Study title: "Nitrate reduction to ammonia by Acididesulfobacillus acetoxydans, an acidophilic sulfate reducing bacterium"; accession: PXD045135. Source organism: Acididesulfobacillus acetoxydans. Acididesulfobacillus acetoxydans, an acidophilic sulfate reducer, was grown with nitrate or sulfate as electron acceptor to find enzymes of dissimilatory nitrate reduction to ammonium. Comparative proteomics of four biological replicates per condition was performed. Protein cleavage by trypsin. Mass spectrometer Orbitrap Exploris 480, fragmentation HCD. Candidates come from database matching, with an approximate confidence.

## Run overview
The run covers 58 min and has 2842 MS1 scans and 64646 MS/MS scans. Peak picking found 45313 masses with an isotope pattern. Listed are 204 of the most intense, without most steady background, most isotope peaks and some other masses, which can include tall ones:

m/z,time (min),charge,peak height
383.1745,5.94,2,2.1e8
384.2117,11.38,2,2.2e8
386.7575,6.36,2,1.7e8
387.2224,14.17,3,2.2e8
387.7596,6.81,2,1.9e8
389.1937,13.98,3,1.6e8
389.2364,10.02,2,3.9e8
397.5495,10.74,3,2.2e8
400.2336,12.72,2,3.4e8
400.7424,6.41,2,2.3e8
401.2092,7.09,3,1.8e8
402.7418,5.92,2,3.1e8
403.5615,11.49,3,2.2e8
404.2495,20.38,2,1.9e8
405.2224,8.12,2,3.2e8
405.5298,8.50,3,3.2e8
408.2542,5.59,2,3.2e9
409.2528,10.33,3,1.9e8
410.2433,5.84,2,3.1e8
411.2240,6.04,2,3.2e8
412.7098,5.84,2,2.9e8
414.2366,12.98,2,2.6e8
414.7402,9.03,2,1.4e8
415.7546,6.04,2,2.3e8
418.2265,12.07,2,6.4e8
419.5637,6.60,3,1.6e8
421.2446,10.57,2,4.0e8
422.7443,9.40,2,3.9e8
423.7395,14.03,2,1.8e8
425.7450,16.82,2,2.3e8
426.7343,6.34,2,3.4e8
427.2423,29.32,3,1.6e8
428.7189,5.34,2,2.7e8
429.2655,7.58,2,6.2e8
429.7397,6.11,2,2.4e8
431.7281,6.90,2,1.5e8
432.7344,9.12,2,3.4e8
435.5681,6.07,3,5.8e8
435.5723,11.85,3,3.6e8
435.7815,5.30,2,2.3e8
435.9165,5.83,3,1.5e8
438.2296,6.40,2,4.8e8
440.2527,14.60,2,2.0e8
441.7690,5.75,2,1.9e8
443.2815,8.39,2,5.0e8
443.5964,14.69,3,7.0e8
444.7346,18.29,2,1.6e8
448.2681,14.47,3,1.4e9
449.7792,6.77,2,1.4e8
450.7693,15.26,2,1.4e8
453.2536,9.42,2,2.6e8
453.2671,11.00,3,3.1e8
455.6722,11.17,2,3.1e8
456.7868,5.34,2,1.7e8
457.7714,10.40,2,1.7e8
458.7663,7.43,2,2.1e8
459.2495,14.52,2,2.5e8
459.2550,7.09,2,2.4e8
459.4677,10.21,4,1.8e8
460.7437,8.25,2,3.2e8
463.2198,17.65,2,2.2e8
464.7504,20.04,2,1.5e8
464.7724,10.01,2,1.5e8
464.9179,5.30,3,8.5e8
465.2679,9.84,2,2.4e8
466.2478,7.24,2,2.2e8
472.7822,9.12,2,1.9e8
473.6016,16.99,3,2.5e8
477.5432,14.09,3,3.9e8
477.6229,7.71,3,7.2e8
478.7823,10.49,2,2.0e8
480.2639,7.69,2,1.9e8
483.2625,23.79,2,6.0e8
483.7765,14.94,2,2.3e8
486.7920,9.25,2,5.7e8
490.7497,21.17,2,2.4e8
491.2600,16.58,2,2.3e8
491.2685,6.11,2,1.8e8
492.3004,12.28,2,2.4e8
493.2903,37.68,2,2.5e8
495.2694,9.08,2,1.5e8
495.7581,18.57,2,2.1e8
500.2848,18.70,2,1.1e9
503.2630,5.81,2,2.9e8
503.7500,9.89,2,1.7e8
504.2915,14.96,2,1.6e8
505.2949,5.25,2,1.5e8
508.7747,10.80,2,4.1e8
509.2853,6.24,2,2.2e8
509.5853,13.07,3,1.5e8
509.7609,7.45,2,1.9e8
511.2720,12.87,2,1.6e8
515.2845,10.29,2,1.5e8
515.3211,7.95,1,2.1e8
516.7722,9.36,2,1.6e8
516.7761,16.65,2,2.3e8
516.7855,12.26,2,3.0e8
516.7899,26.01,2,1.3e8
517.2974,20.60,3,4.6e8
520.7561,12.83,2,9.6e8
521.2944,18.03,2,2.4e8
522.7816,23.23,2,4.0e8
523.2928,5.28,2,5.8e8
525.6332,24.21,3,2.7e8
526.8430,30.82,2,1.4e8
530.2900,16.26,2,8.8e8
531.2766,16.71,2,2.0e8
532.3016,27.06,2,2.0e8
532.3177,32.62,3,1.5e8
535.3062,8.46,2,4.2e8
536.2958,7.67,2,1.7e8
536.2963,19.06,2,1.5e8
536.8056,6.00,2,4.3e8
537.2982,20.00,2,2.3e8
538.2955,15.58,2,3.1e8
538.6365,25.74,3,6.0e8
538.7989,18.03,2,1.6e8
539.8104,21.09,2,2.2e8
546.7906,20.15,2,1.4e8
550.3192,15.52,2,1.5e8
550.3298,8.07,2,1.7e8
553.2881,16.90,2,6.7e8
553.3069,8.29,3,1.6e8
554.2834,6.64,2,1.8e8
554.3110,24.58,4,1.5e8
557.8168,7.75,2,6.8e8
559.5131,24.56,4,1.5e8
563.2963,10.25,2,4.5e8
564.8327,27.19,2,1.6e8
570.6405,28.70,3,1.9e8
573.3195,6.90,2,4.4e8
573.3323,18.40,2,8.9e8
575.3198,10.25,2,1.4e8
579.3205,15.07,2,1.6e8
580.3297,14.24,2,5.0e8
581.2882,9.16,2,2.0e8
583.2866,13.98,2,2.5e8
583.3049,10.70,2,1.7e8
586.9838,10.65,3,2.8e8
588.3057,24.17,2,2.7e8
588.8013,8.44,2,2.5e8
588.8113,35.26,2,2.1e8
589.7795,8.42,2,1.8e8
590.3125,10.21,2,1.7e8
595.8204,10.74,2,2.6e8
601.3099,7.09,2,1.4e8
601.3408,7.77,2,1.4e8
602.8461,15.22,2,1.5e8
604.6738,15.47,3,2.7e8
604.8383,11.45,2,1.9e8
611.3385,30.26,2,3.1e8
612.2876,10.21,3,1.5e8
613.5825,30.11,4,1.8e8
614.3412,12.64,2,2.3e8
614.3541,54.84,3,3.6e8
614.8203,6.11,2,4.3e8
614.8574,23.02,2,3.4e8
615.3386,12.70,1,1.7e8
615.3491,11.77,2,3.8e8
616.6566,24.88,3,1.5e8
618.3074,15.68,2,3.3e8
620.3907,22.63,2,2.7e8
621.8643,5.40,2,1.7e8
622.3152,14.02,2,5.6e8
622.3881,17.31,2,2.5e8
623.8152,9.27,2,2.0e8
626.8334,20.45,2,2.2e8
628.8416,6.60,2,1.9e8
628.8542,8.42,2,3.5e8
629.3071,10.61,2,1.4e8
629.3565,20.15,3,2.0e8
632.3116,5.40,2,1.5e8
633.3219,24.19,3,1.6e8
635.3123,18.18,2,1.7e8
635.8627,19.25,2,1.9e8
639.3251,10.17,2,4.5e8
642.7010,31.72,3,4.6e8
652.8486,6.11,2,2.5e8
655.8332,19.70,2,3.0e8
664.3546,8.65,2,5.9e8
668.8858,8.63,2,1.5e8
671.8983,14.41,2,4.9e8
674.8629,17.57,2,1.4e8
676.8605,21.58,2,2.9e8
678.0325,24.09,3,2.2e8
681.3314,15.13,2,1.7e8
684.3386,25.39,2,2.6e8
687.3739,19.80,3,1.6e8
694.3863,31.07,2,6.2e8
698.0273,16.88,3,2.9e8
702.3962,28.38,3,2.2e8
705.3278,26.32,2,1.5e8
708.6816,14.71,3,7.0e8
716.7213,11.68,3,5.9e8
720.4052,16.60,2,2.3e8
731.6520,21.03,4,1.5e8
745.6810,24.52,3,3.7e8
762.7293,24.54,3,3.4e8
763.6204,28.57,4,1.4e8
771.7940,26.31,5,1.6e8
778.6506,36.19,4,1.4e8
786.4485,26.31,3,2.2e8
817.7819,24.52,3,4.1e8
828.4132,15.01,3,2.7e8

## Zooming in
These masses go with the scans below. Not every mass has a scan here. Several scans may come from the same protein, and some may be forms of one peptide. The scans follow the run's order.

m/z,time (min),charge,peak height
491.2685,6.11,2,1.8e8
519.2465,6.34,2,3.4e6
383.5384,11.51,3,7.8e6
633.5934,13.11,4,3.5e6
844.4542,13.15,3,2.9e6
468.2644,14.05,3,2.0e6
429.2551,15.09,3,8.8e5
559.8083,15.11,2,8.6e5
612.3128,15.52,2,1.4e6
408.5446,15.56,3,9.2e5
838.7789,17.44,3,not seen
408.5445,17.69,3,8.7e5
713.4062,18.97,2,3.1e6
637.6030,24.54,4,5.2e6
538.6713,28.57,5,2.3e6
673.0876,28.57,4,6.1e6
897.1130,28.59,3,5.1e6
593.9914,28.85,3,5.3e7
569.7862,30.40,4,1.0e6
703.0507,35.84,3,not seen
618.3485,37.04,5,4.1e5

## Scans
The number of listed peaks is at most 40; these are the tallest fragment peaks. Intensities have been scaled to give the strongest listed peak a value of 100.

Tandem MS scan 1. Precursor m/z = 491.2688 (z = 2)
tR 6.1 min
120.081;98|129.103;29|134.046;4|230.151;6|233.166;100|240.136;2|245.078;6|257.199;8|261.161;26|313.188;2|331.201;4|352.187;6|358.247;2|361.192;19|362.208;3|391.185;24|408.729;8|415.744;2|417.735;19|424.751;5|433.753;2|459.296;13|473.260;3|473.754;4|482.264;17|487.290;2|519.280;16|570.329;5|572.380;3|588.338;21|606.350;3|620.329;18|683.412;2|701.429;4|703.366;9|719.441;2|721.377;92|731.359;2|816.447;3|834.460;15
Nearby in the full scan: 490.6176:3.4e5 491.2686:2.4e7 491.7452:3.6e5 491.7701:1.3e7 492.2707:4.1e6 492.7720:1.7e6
ID: FLTTKKED (99%)
From: Small ribosomal subunit protein bS6 (rpsF, A0A8S0X354)
Peak annotations:
a_2 233.166
Imm-F 120.081
y_6 721.377
b_2 261.161
y_3 391.185
y_7++ 417.735
y_6++ 361.192
y_5 620.329
prec-H2O++ 482.264
y_4 519.280
y_7 834.460
int(TTKK) 459.296
y_6-H2O 703.366
y_7-H2O++ 408.729
int(KK) 257.199
int(TK) 230.151
y_6-H2O++ 352.187
y_2-H2O 245.078
b_7++ 424.751
int(TTK) 331.201
y_1 134.046
y_7-H2O 816.447
b_3 362.208
int(TKK) 358.247
int(TKKE) 487.290
b_7-H2O++ 415.744
int(TTK-H2O) 313.188

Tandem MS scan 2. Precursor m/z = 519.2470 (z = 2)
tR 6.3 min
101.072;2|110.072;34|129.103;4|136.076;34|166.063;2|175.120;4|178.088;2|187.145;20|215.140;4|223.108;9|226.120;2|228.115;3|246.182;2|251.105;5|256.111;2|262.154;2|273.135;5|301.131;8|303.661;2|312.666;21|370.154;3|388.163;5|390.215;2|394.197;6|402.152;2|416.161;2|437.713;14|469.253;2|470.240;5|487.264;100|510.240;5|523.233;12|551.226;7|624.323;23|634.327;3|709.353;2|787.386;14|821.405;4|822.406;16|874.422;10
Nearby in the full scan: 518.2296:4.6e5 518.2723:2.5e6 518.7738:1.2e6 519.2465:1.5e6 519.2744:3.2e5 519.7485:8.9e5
ID: YSYHPQSR (99%)
From: Alpha-glucosidase 2 (DEACI_0580, A0A8S0W849)
Peak annotations:
y_4 487.264
Imm-H 110.072
Imm-Y 136.076
y_5 624.323
y_5++ 312.666
y_6 787.386
y_7++ 437.713
a_4 523.233
y_7 874.422
a_2 223.108
int(YH) 301.131
b_4 551.226
y_6++ 394.197
b_2 251.105
y_4-NH3 470.240
int(YH-CO) 273.135
int(SYH) 388.163
prec-H2O++ 510.240
y_1 175.120
int(SYH-H2O) 370.154
y_3 390.215
Imm-Q 101.072
y_4-H2O 469.253
y_2 262.154
y_5-H2O++ 303.661
int(PQ) 226.120

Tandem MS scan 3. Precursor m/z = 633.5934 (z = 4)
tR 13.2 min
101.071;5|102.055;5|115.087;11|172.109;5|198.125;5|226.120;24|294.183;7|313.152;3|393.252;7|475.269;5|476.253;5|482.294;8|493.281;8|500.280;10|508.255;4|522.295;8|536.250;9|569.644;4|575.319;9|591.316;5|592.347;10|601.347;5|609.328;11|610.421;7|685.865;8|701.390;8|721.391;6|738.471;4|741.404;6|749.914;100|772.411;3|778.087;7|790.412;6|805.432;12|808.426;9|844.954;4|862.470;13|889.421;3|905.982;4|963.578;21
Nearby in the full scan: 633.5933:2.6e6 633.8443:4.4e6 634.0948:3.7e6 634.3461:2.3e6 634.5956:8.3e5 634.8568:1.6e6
ID: QAPPVVESPQPAETHPQGAPPLRK (90%)
From: ATPase, AAA-type, core (DEACI_2611, A0A8S0X5U7)
Peak annotations:
y_14++ 749.914
int(PQ) 226.120
y_9 963.578
y_16++ 862.470
y_15-NH3++ 805.432
int(PPVVES) 609.328
b_6 592.347
y_14+++ 500.280
y_16+++ 575.319
b_8 808.426
int(PAETH) 536.250
y_13++ 701.390
int(PPVVE) 522.295
y_9++ 482.294
b_5 493.281
int(PPVV) 393.252
y_22+++ 778.087
int(PPV) 294.183
b_8-H2O 790.412
b_7 721.391
y_14-NH3++ 741.404
Imm-E 102.055
int(PQ-CO) 198.125
b_5-NH3 476.253
y_11++ 601.347
b_5-H2O 475.269
a_1 101.071
a_2 172.109
y_7 738.471
y_17++ 905.982
int(SPQ) 313.152

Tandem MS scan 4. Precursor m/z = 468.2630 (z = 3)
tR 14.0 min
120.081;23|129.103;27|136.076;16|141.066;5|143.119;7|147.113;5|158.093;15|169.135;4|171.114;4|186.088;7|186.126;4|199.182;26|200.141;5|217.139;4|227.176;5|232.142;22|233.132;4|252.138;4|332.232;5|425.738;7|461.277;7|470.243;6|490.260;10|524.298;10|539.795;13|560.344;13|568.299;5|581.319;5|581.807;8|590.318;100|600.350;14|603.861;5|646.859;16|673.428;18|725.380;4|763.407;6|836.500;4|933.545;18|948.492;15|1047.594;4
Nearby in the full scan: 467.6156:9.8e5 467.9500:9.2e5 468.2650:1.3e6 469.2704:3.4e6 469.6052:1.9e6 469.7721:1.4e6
ID: NAAVNPYLVEGKK (99%)
From: Threonine synthase (DEACI_0294, A0A8S0WHY0)
Peak annotations:
y_1-H2O 129.103
y_8 933.545
y_6 673.428
Imm-Y 136.076
a_2 158.093
y_11-H2O++ 600.350
y_5 560.344
y_9++ 524.298
b_2 186.088
y_4 461.277
b_5 470.243
y_1 147.113
y_3 332.232
y_9 1047.594
y_7 836.500

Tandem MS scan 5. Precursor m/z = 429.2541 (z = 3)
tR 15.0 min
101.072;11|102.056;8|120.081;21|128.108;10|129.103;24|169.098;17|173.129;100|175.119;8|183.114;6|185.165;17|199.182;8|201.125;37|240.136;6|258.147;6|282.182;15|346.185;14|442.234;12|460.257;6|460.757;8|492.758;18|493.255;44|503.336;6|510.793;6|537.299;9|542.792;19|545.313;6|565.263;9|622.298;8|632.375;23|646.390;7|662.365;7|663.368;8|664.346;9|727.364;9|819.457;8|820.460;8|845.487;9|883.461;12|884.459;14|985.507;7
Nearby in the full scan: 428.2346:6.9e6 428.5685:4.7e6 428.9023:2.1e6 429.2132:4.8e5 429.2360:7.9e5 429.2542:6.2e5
ID: VIEVAQTLREK (90%)
From: Alpha-glucosidase 2 (DEACI_0580, A0A8S0W849)
Peak annotations:
y_1-H2O 129.103
a_2 185.165
Imm-Q 101.072
y_7 845.487
y_9++ 537.299
Imm-E 102.056
y_5 646.390
y_2-H2O 258.147
Apparently also in the isolation window: KGDTYVEFGGGR (3+), giving y_1 175.119, y_4 346.185, y_5 493.255, b_5 565.263, y_6 622.298

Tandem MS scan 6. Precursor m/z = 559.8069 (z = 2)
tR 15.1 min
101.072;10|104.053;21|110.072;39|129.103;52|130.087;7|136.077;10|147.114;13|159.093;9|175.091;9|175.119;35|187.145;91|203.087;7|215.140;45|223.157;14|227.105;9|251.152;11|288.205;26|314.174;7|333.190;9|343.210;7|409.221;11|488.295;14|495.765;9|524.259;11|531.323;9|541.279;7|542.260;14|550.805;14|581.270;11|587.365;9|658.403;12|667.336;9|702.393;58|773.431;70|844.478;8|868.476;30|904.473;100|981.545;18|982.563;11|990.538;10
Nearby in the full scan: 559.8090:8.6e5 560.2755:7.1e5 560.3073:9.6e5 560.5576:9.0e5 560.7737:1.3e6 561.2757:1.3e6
ID: TLMAGNTAIAR (99%)
From: Indolepyruvate oxidoreductase subunit IorA (DEACI_1781, A0A8S0W2Y6)
Peak annotations:
y_9 904.473
a_2 187.145
y_8 773.431
y_7 702.393
b_2 215.140
y_1 175.119
Imm-M 104.053
prec-H2O++ 550.805
int(MA-CO) 175.091
y_5 531.323
int(MA) 203.087
Apparently also in the isolation window: GAEHPHLAQKPEVWAVQGKR (4+), giving y_4 488.295, y_5 587.365, y_6 658.403, y_7 844.478

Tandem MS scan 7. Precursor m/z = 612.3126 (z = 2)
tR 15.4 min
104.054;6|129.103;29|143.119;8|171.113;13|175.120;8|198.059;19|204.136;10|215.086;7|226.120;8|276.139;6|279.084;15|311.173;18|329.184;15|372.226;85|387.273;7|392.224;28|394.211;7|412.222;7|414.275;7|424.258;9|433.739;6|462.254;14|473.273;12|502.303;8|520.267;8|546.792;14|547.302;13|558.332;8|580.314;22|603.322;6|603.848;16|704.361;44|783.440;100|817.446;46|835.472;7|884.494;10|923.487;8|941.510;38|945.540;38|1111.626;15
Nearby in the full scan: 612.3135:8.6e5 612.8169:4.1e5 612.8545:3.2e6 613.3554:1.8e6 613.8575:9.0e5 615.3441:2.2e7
ID: MM(ox)KISDDVLR (95%) / M(ox)MKISDDVLR (5%)
Same sequence; the site is what is uncertain.
From: Small ribosomal subunit protein bS6 (rpsF, A0A8S0X354)
Peak annotations for the first candidate:
y_7 817.446
y_6 704.361
y_8 945.540
prec-CH4SO++ 580.314
b_2 279.084
y_9++ 546.792
y_8++ 473.273
y_1 175.120
y_4 502.303
b_4 520.267
b_2-CH4SO 215.086
y_3 387.273
Imm-M 104.054

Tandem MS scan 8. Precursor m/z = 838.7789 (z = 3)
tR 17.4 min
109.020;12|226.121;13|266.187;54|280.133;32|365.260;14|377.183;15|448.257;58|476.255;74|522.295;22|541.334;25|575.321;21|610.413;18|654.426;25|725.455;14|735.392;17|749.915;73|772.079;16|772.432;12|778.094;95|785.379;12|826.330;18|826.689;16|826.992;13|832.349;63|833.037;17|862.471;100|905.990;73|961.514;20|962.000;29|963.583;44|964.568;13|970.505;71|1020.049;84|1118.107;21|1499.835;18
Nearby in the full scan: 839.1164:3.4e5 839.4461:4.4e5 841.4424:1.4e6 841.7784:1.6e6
Relative to scan 3, the neutral mass is about 17.03 Da lighter. Shared peaks include that scan's y_9, y_14++, y_16++, y_17++ and y_22+++. Shifted by that mass: scan 3's b_5 to 476.255, b_6 to 575.321.
ID: (pyro)-QAPPVVESPQPAETHPQGAPPLRK (90%)
From: ATPase, AAA-type, core (DEACI_2611, A0A8S0X5U7)
Peak annotations:
y_16++ 862.471
y_22+++ 778.094
y_19++ 1020.049
b_5 476.255
y_17++ 905.990
y_14++ 749.915
y_18++ 970.505
a_5 448.257
y_9 963.583
b_3 280.133
y_18-NH3++ 962.000
int(PPVVE) 522.295
y_21++ 1118.107
b_6 575.321
y_18-H2O++ 961.514
y_5 610.413
b_4 377.183
int(PQ) 226.121

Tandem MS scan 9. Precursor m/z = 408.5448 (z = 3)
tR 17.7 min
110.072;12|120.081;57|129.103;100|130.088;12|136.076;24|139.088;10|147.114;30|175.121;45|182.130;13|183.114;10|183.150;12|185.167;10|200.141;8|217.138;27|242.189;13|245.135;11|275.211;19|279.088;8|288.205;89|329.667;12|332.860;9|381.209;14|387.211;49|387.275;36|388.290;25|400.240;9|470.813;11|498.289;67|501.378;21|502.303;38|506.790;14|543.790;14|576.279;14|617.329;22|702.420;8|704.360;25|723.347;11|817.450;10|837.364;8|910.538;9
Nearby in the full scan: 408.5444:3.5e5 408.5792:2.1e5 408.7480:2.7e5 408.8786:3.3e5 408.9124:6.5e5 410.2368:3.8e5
The same neutral mass as scan 7, at another charge, but 2 min later. A modification may sit on another residue here, which would move the fragments between the two sites. Recurring here: that scan's b_2, y_1, y_3, y_4, y_6 and y_7.
ID: M(ox)MKISDDVLR (60%) / MM(ox)KISDDVLR (35%)
Same sequence; the site is what is uncertain.
From: Small ribosomal subunit protein bS6 (rpsF, A0A8S0X354)
Peak annotations for the first candidate:
y_2 288.205
prec-CH4SO+++ 387.211
y_1 175.121
y_4 502.303
y_3 387.275
y_6 704.360
y_5 617.329
y_7 817.450
b_7 837.364
b_2 279.088

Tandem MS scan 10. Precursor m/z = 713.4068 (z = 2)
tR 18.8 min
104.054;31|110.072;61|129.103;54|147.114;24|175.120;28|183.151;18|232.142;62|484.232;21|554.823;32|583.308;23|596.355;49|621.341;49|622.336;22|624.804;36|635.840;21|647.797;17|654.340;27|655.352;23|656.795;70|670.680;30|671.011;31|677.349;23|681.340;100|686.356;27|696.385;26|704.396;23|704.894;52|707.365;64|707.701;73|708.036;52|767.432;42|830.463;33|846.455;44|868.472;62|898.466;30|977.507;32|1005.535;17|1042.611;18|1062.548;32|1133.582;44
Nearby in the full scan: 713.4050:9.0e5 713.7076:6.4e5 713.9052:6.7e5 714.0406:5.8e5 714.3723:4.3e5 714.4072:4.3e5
ID: VGGSPLYRPPGLGR (60%)
From: Threonine synthase (DEACI_0294, A0A8S0WHY0), if the peptide is right
Peak annotations:
y_2 232.142
a_2 129.103
prec-NH3++ 704.894
y_6 596.355
b_8 830.463
y_10-NH3++ 554.823
y_1 175.120
y_13-NH3++ 655.352
prec-H2O++ 704.396

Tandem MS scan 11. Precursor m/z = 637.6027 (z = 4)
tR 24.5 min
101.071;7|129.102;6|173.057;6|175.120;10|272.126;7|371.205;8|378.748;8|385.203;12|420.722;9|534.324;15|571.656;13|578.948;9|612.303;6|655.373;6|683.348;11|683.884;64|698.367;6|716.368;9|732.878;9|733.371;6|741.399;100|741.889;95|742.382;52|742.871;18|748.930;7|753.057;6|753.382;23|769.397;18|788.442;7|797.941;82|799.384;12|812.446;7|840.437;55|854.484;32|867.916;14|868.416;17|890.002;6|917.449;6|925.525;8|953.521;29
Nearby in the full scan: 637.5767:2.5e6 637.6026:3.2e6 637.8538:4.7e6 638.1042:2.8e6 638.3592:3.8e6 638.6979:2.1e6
ID: ALGRGENAAIIDGNQPVDRVAAAIR (90%)
From: Thymidylate kinase (tmk, A0A8S0XWQ5)
Peak annotations:
y_14++ 741.399
y_15++ 797.941
y_13++ 683.884
b_9 840.437
y_16++ 854.484
b_10 953.521
b_8 769.397
y_10++ 534.324
b_8++ 385.203
y_1 175.120
y_14-NH3++ 732.878
b_9++ 420.722
y_18++ 925.525
y_7++ 378.748
int(VDR) 371.205
Imm-Q 101.071
a_9 812.446
b_7 698.367
y_17++ 890.002
int(DG) 173.057
y_12++ 655.373

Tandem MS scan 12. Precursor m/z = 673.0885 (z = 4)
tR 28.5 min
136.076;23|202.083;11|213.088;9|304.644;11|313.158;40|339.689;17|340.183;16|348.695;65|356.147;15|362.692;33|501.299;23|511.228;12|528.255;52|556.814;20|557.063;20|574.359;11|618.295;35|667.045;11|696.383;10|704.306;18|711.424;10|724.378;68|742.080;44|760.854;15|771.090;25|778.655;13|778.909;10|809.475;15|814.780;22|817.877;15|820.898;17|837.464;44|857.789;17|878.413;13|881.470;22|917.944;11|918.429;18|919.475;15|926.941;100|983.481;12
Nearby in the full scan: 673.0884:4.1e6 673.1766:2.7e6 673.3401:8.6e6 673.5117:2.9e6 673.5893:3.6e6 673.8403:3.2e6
ID: QERNPVIPDASGHDEWFHKLNSL (90%)
From: Uncharacterized protein (DEACI_1915, A0A8S0WY30)
Peak annotations:
y_16++ 926.941
b_6 724.378
b_4 528.255
b_7 837.464
b_5++ 313.158
y_16+++ 618.295
b_6++ 362.692
y_16-NH3++ 918.429
y_14++ 820.898
y_15++ 878.413
y_17++ 983.481
b_4-NH3 511.228
y_5 574.359
b_5-NH3++ 304.644
int(NS) 202.083
y_6 711.424
a_6 696.383
int(PD) 213.088

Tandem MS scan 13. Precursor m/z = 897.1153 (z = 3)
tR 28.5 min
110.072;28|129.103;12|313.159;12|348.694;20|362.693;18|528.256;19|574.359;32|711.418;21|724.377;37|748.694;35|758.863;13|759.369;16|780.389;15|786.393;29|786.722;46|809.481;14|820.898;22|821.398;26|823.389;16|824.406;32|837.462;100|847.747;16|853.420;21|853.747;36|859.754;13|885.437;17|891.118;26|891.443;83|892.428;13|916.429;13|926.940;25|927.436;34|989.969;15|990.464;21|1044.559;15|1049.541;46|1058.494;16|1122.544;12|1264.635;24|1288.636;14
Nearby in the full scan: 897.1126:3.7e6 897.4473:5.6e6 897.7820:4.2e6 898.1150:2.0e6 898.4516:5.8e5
The same neutral mass as scan 12, at another charge and at about the same time. The peaks in common include scan 12's b_5++, b_6, b_6++, b_7, y_5, y_6, y_14++ and y_16++.
ID: QERNPVIPDASGHDEWFHKLNSL (99%)
From: Uncharacterized protein (DEACI_1915, A0A8S0WY30)
Peak annotations:
b_7 837.462
prec-NH3+++ 891.443
b_9 1049.541
b_6 724.377
y_16++ iso1 927.436
y_5 574.359
Imm-H 110.072
y_14++ iso1 821.398
prec-H2O+++ 891.118
y_16++ 926.940
b_12 1264.635
y_14++ 820.898
y_6 711.418
b_17++ iso1 990.464
b_4 528.256
b_6++ 362.693
b_18++ 1058.494
b_15++ 823.389
b_14++ iso1 759.369
b_17++ 989.969
y_8 1044.559
y_10 1288.636
b_14++ 758.863
b_16++ 916.429
b_5++ 313.159
b_19++ 1122.544

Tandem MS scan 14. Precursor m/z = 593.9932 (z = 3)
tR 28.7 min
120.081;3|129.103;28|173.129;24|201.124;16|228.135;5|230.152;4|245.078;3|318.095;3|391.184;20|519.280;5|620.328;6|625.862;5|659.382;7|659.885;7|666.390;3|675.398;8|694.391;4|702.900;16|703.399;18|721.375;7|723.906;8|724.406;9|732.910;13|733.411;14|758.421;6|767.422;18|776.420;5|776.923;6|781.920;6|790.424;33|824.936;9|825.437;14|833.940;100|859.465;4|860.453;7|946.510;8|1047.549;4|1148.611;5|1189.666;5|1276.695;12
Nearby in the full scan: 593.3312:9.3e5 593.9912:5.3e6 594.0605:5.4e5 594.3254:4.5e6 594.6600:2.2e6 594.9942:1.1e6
Against scan 1, the neutral mass is about 798.43 Da heavier. Shared peaks include scan 1's y_3, y_4, y_5 and y_6.
ID: ISDDVLRFLTTKKED (99%)
From: Small ribosomal subunit protein bS6 (rpsF, A0A8S0X354)
Peak annotations:
y_14++ 833.940
y_13++ 790.424
a_2 173.129
y_3 391.184
b_2 201.124
y_14-H2O++ iso1 825.437
y_12++ iso1 733.411
y_12++ 732.910
y_14-H2O++ 824.936
y_12-H2O++ iso1 724.406
y_11++ 675.398
b_8 946.510
y_12-H2O++ 723.906
y_6 721.375
y_5 620.328
y_4 519.280
y_10++ 625.862
int(TK) 230.152
int(SDD) 318.095
y_2-H2O 245.078
y_11-H2O++ 666.390
Imm-F 120.081

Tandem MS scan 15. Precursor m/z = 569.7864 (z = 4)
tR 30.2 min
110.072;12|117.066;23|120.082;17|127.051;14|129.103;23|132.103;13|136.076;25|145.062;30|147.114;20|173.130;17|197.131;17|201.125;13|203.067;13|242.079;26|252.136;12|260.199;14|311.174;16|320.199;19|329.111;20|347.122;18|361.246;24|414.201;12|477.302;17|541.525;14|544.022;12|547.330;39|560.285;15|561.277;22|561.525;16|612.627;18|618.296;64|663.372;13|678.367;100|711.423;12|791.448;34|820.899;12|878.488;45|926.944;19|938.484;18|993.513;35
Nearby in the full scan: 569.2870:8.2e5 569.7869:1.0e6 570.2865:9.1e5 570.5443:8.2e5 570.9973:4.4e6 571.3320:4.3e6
Relative to scan 13, this peptide measures about 413.21 Da lighter. Recurring here: scan 13's y_6, y_14++ and y_16++. Moved by the same mass: scan 13's b_6 to 311.174 (b_3 here).
ID: NPVIPDASGHDEWFHKLNSL (90%)
From: Uncharacterized protein (DEACI_1915, A0A8S0WY30)
Peak annotations:
y_16+++ 618.296
y_16++ 926.944
Imm-F 120.082
b_3 311.174
y_2-H2O 201.125
y_1 132.103
Imm-H 110.072
y_14++ 820.899
y_6 711.423
Apparently also in the isolation window: GSDSIMWTLK (2+), giving b_2 145.062, y_1 147.114, y_2 260.199, b_4 347.122, y_3 361.246, y_4 547.330, y_5 678.367, y_7 878.488, y_8 993.513

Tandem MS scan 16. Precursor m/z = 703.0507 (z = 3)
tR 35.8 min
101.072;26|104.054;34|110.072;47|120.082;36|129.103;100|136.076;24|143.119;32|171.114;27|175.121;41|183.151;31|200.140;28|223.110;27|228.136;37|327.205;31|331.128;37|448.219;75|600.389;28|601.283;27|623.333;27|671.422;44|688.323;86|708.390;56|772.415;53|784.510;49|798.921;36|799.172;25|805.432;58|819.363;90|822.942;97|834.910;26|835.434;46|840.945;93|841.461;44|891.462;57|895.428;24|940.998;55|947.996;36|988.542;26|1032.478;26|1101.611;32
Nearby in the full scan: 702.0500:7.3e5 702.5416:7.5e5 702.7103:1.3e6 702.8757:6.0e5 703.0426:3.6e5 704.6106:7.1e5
ID: no confident match

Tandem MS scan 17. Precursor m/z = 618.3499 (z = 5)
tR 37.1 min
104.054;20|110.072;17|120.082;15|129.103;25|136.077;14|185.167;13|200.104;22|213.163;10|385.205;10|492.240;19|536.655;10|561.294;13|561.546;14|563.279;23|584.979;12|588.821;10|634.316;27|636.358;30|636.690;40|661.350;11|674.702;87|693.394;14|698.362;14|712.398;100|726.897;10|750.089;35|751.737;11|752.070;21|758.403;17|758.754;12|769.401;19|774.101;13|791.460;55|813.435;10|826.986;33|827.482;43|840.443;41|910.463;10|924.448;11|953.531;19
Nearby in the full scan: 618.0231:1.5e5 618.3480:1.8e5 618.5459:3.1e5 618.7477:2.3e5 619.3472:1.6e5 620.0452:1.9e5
Against scan 11, this peptide measures about 540.33 Da heavier. Shared peaks include that scan's b_7, b_8, b_8++, b_9 and b_10.
ID: ALGRGENAAIIDGNQPVDRVAAAIRAELAR (60%)
From: Thymidylate kinase (tmk, A0A8S0XWQ5), if the peptide is right
Peak annotations:
y_20+++ 712.398
y_19+++ 674.702
b_9 840.443
y_18+++ iso1 636.690
y_21+++ 750.089
y_18+++ 636.358
b_10 953.531
b_8 769.401
b_7 698.362
b_8++ 385.205
y_15+++ 536.655

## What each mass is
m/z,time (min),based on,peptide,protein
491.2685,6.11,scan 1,FLTTKKED,rpsF
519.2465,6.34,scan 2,YSYHPQSR,Alpha-glucosidase 2 (A0A8S0W849)
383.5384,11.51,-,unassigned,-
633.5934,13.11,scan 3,QAPPVVESPQPAETHPQGAPPLRK,"ATPase, AAA-type, core (A0A8S0X5U7)"
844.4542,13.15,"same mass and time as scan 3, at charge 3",QAPPVVESPQPAETHPQGAPPLRK,"ATPase, AAA-type, core (A0A8S0X5U7)"
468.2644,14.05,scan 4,NAAVNPYLVEGKK,Threonine synthase (A0A8S0WHY0)
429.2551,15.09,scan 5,VIEVAQTLREK,Alpha-glucosidase 2 (A0A8S0W849)
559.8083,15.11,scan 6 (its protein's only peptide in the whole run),TLMAGNTAIAR,Indolepyruvate oxidoreductase subunit IorA (A0A8S0W2Y6) (rests on one peptide)
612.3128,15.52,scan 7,MM(ox)KISDDVLR (site uncertain),rpsF
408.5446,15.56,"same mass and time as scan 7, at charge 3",MM(ox)KISDDVLR (site uncertain),rpsF
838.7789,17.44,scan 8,(pyro)-QAPPVVESPQPAETHPQGAPPLRK,"ATPase, AAA-type, core (A0A8S0X5U7)"
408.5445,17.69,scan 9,M(ox)MKISDDVLR (site uncertain),rpsF
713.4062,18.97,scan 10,VGGSPLYRPPGLGR (uncertain),"Threonine synthase (A0A8S0WHY0), if the peptide is right"
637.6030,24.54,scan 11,ALGRGENAAIIDGNQPVDRVAAAIR,tmk
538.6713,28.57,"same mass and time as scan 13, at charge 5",QERNPVIPDASGHDEWFHKLNSL,Uncharacterized protein (A0A8S0WY30)
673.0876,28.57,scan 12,QERNPVIPDASGHDEWFHKLNSL,Uncharacterized protein (A0A8S0WY30)
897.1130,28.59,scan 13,QERNPVIPDASGHDEWFHKLNSL,Uncharacterized protein (A0A8S0WY30)
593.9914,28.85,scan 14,ISDDVLRFLTTKKED,rpsF
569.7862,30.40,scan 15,NPVIPDASGHDEWFHKLNSL,Uncharacterized protein (A0A8S0WY30)
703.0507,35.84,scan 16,unassigned,-
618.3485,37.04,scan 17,ALGRGENAAIIDGNQPVDRVAAAIRAELAR (uncertain),"tmk, if the peptide is right"

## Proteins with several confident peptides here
- Scans 1, 7, 9 and 14: 3 peptides of Small ribosomal subunit protein bS6 (rpsF, A0A8S0X354). These scans cover residues 78-95 of its 95 residues.
- Scans 2 and 5: 2 peptides of Alpha-glucosidase 2 (DEACI_0580, A0A8S0W849). These scans cover residues 253-271 of its 778 residues.
- Scans 12, 13 and 15: 2 peptides of Uncharacterized protein (DEACI_1915, A0A8S0WY30). These scans cover residues 41-63 of its 63 residues.